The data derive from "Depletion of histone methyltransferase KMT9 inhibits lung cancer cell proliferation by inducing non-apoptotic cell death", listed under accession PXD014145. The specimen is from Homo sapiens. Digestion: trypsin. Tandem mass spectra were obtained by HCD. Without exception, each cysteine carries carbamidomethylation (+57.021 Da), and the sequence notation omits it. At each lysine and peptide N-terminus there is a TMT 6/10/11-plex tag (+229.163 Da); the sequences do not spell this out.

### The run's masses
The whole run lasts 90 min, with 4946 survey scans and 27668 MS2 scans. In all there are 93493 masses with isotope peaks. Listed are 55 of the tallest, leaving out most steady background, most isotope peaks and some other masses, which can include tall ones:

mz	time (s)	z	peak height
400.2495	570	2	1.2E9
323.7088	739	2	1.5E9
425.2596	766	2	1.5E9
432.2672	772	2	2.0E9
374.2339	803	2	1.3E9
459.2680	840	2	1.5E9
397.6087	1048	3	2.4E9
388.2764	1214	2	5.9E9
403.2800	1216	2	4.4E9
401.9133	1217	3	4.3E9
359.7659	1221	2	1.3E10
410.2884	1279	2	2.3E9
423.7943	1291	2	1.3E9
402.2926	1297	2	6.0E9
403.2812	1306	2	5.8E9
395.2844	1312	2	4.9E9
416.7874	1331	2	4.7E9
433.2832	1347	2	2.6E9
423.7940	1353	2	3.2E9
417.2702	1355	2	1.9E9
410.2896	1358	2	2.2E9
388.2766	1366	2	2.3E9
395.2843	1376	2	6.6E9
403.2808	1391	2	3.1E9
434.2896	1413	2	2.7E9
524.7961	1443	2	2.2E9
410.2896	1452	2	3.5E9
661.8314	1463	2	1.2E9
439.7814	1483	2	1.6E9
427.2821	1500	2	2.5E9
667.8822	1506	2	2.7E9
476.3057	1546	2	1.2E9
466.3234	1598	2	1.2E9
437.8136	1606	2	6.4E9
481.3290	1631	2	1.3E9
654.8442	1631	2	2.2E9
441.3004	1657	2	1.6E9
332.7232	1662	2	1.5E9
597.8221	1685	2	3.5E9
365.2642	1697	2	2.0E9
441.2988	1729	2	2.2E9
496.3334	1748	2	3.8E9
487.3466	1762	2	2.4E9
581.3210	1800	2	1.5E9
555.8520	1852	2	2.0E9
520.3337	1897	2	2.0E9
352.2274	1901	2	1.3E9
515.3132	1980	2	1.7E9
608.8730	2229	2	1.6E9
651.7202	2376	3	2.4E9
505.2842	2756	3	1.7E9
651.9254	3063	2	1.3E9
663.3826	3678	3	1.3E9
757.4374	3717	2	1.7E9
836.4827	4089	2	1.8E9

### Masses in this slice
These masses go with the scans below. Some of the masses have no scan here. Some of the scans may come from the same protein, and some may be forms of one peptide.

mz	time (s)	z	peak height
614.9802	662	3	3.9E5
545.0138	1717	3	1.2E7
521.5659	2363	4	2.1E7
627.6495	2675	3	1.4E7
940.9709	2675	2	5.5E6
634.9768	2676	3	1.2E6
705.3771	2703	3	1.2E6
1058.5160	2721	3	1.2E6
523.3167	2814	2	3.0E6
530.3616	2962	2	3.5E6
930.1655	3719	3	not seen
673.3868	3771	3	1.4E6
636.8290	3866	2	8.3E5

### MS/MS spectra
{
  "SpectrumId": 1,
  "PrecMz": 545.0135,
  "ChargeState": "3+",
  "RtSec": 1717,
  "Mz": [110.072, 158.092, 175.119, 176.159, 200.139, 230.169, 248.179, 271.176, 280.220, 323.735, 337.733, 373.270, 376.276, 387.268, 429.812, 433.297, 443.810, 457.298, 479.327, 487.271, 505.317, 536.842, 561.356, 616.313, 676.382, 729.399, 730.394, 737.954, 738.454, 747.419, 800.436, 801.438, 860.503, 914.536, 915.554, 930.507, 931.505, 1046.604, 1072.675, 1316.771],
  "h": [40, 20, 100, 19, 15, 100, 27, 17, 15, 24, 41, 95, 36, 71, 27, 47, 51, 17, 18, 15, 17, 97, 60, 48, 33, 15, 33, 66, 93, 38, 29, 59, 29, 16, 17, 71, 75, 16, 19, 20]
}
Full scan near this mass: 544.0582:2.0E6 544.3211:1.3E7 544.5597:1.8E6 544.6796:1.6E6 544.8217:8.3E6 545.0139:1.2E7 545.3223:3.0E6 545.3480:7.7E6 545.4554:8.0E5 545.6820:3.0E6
Matched peaks:
ion	m/z
whole tag	230.169
b2²⁺	337.733
y1	376.276
b3²⁺	387.268
y2	433.297
b4²⁺	443.810
b5²⁺	479.327
b6²⁺	536.842
y3	561.356
y4	676.382
y5-NH3	730.394
y5	747.419
y6	860.503
y8	1046.604
b6	1072.675
Hits:
1. KSVLADQGK | 99%

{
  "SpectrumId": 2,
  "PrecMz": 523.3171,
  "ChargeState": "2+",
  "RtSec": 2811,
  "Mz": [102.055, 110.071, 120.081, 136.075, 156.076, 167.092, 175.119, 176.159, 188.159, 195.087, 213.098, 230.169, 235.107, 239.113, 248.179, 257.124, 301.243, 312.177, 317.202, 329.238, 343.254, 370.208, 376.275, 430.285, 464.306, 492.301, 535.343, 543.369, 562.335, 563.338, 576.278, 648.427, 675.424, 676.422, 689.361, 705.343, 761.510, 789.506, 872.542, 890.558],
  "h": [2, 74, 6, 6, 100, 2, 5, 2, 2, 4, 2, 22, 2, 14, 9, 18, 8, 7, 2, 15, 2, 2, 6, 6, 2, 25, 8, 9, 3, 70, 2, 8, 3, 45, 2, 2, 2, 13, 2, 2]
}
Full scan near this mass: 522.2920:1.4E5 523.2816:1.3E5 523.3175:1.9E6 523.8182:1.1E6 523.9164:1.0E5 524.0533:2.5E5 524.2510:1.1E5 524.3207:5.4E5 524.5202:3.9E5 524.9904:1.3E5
Matched peaks:
ion	m/z
imm(H)	110.071
imm(Y)	136.075
y1	156.076
whole tag	230.169
internal YA	235.107
y2-H2O	239.113
y2	257.124
a1	301.243
b1	329.238
y3	370.208
a2	464.306
b2	492.301
a3	535.343
b3	563.338
a4	648.427
b4	676.422
a5	761.510
b5	789.506
b6-H2O	872.542
b6	890.558
Hits:
1. VYAILTH | 99%

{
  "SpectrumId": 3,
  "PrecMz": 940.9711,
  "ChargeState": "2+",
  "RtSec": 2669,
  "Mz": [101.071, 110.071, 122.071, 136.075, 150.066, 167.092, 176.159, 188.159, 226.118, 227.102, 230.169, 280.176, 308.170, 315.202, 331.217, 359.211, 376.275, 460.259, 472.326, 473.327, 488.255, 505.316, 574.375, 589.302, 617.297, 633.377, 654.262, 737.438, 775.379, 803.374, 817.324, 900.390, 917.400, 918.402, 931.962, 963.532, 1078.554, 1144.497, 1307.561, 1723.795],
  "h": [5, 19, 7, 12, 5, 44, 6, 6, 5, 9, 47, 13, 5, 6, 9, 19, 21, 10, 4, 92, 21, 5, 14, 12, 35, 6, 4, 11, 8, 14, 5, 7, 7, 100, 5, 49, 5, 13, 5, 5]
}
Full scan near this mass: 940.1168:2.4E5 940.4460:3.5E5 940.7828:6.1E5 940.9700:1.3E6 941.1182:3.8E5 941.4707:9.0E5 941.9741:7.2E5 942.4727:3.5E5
Matched peaks:
ion	m/z
imm(Y)	136.075
internal PE	227.102
whole tag	230.169
a1	331.217
b1	359.211
y1	376.275
a2	460.259
y2	473.327
b2	488.255
y3	574.375
a3	589.302
b3	617.297
y4	737.438
a4	775.379
b4	803.374
b5-H2O	900.390
b5	918.402
precursor-H2O²⁺	931.962
y6	963.532
y7	1078.554
b7	1144.497
b8	1307.561
Hits:
1. EEEWDPEYTPK | 99%

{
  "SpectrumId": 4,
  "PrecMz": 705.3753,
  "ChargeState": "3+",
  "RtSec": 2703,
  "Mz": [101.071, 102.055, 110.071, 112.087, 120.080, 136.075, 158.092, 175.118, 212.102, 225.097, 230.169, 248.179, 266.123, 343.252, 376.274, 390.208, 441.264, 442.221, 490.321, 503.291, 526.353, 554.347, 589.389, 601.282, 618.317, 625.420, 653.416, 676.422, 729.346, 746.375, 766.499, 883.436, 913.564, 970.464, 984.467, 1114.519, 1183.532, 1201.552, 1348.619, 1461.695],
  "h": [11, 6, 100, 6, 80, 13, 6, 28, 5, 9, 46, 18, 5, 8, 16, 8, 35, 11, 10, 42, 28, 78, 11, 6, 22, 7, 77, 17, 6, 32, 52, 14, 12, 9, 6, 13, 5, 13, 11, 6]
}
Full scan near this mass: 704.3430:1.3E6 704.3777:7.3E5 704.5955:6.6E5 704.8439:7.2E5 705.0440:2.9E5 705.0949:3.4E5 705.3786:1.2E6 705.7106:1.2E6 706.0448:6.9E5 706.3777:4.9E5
Matched peaks:
ion	m/z
imm(Q)	101.071
imm(H)	110.071
imm(R-NH3)	112.087
imm(F)	120.080
y1-NH3	158.092
y1	175.118
internal SH	225.097
whole tag	230.169
internal HQ	266.123
y3	390.208
b2	441.264
y7²⁺	442.221
y4	503.291
a3	526.353
b3	554.347
y11²⁺	601.282
y5	618.317
a4	625.420
b4	653.416
y6-NH3	729.346
y6	746.375
b5	766.499
y7	883.436
b6	913.564
y8	970.464
y10	1114.519
y11-H2O	1183.532
y11	1201.552
y12	1348.619
y13	1461.695
Hits:
1. PNIVLFSGSSHQDLSQR | 99%

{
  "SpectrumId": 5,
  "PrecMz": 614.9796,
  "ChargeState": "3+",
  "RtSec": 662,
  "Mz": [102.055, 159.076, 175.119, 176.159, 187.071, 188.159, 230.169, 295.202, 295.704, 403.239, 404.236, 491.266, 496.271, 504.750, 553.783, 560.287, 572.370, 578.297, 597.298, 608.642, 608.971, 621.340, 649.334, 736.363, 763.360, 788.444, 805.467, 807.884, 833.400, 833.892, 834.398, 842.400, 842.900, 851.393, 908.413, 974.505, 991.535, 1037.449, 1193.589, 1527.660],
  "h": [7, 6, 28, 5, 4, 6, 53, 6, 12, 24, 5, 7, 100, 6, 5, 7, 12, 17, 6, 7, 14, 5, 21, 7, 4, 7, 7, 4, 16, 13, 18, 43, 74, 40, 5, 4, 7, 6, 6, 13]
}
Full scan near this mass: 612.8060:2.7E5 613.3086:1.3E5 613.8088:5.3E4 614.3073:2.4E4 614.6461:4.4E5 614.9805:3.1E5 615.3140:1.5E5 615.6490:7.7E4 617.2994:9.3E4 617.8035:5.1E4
Matched peaks:
ion	m/z
imm(E)	102.055
internal SA	159.076
y1	175.119
internal GE	187.071
whole tag	230.169
y3²⁺	295.202
y3²⁺ iso1	295.704
y5²⁺	403.239
b2	404.236
b3	491.266
y7²⁺	496.271
y8²⁺	553.783
b4-H2O	560.287
y3-NH3	572.370
b4	578.297
y9²⁺	597.298
precursor-H2O³⁺	608.642
precursor-NH3³⁺	608.971
a5	621.340
b5	649.334
b6	736.363
y13²⁺	763.360
y5-NH3	788.444
y5	805.467
b7	851.393
b8	908.413
y7-NH3	974.505
y7	991.535
b9	1037.449
y9	1193.589
Hits:
1. SSSSASDGESEGKR isolated at M+1 | 99%

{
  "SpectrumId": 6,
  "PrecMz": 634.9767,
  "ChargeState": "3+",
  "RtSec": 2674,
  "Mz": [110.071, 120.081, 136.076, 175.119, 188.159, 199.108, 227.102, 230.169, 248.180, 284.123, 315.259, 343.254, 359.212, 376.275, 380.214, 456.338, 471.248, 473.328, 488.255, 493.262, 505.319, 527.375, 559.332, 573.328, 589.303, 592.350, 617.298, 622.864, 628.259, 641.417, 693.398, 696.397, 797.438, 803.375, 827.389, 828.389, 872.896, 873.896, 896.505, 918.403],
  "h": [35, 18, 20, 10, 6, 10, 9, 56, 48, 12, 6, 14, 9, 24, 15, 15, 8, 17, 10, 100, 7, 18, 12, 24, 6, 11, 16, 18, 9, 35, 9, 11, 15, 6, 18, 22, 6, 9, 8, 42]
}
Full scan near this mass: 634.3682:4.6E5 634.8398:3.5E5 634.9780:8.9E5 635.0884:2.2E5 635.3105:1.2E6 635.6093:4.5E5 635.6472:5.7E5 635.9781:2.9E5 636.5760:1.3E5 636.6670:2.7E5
Matched peaks: -
Hits: no confident match

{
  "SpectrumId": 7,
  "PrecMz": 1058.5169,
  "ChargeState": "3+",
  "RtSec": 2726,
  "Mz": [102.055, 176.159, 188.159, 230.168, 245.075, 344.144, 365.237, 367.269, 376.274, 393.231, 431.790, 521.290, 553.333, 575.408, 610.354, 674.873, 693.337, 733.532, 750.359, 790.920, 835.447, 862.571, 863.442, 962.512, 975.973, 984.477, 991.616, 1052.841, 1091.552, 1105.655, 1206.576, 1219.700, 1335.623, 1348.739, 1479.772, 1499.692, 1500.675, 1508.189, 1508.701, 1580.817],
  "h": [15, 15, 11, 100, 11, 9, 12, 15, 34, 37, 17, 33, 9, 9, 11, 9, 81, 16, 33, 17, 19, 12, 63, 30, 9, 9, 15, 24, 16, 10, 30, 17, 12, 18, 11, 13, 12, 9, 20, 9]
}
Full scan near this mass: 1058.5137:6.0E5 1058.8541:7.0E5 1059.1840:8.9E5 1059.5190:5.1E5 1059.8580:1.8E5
Matched peaks:
ion	m/z
imm(E)	102.055
whole tag	230.168
internal ED	245.075
internal VED	344.144
a1	365.237
y2²⁺	367.269
y1	376.274
b1	393.231
y3²⁺	431.790
b2	521.290
y5²⁺	553.333
y6²⁺	610.354
y7²⁺	674.873
b4	693.337
y2	733.532
b5	750.359
y9²⁺	790.920
a6	835.447
y3	862.571
b6	863.442
b7	962.512
y12-NH3²⁺	975.973
y12²⁺	984.477
y4	991.616
precursor-NH3³⁺	1052.841
b8	1091.552
y5	1105.655
b9	1206.576
y6	1219.700
b10	1335.623
y7	1348.739
y8	1479.772
y9	1580.817
Hits:
1. YQGDGIVEDEEETMENNEEKK | 99%

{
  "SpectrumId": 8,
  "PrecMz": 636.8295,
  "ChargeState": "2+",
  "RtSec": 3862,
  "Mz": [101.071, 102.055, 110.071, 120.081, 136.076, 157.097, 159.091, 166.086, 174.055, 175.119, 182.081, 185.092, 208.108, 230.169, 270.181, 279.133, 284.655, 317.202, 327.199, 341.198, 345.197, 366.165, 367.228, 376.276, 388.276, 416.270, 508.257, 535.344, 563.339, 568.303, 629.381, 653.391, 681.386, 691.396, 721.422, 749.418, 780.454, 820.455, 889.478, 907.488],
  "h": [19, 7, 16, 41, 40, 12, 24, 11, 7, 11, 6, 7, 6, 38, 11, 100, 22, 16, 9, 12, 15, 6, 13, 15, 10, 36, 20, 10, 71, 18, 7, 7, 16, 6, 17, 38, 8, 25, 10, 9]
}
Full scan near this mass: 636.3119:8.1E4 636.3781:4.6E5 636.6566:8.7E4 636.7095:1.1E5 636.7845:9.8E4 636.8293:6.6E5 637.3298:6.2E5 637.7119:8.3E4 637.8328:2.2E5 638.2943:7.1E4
Matched peaks:
ion	m/z
imm(F)	120.081
imm(Y)	136.076
internal SP-CO	157.097
imm(W)	159.091
y1	182.081
internal SP	185.092
whole tag	230.169
y2	279.133
b1	317.202
y3	366.165
a2	388.276
b2	416.270
a3	535.344
b3	563.339
a4	721.422
b4	749.418
b5	820.455
b6-H2O	889.478
b6	907.488
Hits:
1. SVFWASSPY | 99%

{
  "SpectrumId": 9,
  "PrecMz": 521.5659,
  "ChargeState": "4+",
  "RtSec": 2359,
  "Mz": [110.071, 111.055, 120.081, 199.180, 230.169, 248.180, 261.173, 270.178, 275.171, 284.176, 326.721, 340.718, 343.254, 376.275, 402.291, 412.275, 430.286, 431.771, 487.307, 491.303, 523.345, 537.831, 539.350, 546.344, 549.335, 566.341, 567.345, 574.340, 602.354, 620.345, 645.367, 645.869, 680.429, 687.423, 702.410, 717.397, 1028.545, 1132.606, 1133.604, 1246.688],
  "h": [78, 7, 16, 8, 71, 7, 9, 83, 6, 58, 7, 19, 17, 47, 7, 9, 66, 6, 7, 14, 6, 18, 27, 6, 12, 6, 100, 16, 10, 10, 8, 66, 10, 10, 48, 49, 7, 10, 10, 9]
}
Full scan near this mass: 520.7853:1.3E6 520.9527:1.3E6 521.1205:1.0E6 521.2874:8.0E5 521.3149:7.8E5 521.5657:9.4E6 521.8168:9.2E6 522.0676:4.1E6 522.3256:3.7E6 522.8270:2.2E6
Matched peaks:
ion	m/z
imm(H)	110.071
whole tag	230.169
b3-H2O²⁺	275.171
b3²⁺	284.176
b4²⁺	340.718
b1	343.254
y1	376.275
a2	402.291
b2-H2O	412.275
b2	430.286
b6-H2O²⁺	431.771
internal EK	487.307
y2	491.303
y5²⁺	537.831
a3	539.350
b3-H2O	549.335
b3	567.345
internal SEK	574.340
y6²⁺	602.354
y3	620.345
y7²⁺	645.869
b4	680.429
internal LSEK	687.423
y8²⁺	702.410
y4	717.397
Hits:
1. LSHLLSEKPEDK | 99%

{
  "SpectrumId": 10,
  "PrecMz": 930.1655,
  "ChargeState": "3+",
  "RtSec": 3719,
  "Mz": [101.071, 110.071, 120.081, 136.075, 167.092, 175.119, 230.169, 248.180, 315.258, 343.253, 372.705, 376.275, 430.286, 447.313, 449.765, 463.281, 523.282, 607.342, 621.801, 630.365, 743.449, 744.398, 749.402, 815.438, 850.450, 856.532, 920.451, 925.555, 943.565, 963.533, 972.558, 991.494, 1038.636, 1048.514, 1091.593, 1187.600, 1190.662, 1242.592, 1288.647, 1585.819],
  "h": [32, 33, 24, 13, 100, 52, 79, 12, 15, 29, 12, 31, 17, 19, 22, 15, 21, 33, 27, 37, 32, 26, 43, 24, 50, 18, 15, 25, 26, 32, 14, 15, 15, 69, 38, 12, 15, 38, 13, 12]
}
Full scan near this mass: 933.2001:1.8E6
Matched peaks:
ion	m/z
imm(H)	110.071
whole tag	230.169
a1	315.258
b1	343.253
y4²⁺	372.705
y1	376.275
y2-NH3	430.286
y2	447.313
y3	607.342
b4	630.365
b5	743.449
y4	744.398
y5	815.438
b6	856.532
b7-H2O	925.555
b7	943.565
b8-H2O	1038.636
b19²⁺	1091.593
y9	1187.600
y10	1288.647
y13	1585.819
Hits:
1. LATDLLSLM(ox)PSLTSGEVAHCAK | 90%

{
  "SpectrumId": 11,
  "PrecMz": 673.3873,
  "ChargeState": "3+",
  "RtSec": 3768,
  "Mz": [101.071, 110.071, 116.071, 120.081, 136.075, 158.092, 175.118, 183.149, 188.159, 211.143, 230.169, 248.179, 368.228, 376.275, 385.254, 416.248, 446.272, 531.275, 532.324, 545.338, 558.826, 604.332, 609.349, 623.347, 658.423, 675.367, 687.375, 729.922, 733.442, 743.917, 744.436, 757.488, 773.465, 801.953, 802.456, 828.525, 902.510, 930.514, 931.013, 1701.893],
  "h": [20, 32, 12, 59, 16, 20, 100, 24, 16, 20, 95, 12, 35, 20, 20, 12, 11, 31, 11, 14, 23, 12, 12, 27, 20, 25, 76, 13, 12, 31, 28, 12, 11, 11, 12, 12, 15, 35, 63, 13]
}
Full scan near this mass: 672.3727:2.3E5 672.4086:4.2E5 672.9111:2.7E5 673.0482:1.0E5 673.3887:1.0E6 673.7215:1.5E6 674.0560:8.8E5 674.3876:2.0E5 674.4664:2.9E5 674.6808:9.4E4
Matched peaks:
ion	m/z
imm(Q)	101.071
imm(F)	120.081
y1-NH3	158.092
y1	175.118
internal PL-CO	183.149
internal PL	211.143
whole tag	230.169
y3-NH3	368.228
y3	385.254
b1	416.248
b2	531.275
y4	532.324
b5²⁺	558.826
b6²⁺	623.347
b7²⁺	687.375
b8²⁺	743.917
y10²⁺	744.436
y6	773.465
y11²⁺	801.953
y11²⁺ iso1	802.456
y7	902.510
Hits:
1. WDKVEEQLFPLR | 99%

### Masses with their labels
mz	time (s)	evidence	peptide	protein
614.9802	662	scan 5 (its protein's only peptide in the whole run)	SSSSASDGESEGKR isolated at M+1	CTDP1 (rests on one peptide)
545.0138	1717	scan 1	KSVLADQGK	BCLAF1
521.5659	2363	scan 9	LSHLLSEKPEDK	TBRG4
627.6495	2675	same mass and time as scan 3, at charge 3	EEEWDPEYTPK	BCLAF1 (or a close relative)
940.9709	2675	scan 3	EEEWDPEYTPK	BCLAF1 (or a close relative)
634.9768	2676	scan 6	unknown	-
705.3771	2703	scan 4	PNIVLFSGSSHQDLSQR	PRPS2
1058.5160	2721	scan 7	YQGDGIVEDEEETMENNEEKK	BCLAF1
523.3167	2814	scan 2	VYAILTH	PRPS2 (or a close relative)
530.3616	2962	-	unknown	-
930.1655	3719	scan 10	LATDLLSLM(ox)PSLTSGEVAHCAK	TBRG4
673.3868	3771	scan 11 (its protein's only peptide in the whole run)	WDKVEEQLFPLR	CTDP1 (rests on one peptide)
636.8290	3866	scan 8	SVFWASSPY	SEC16A

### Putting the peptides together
- Scans 1, 3 and 7: 3 peptides of Bcl-2-associated transcription factor 1 (BCLAF1, Q9NYF8). These scans cover residues 413-421, 832-842 and 892-912 of its 920 residues. 1 of the peptides could also come from a close relative.
- Scans 2 and 4: 2 peptides of Ribose-phosphate pyrophosphokinase 2 (PRPS2, P11908). These scans cover residues 2-18 and 244-250 of its 318 residues. 1 of the peptides could also come from a close relative.
- Scans 5 and 11: 2 peptides of RNA polymerase II subunit A C-terminal domain phosphatase (CTDP1, Q9Y5B0). These scans cover residues 469-482 and 718-729 of its 961 residues.
- Scans 9 and 10: 2 peptides of FAST kinase domain-containing protein 4 (TBRG4, Q969Z0). These scans cover residues 107-118 and 316-337 of its 631 residues.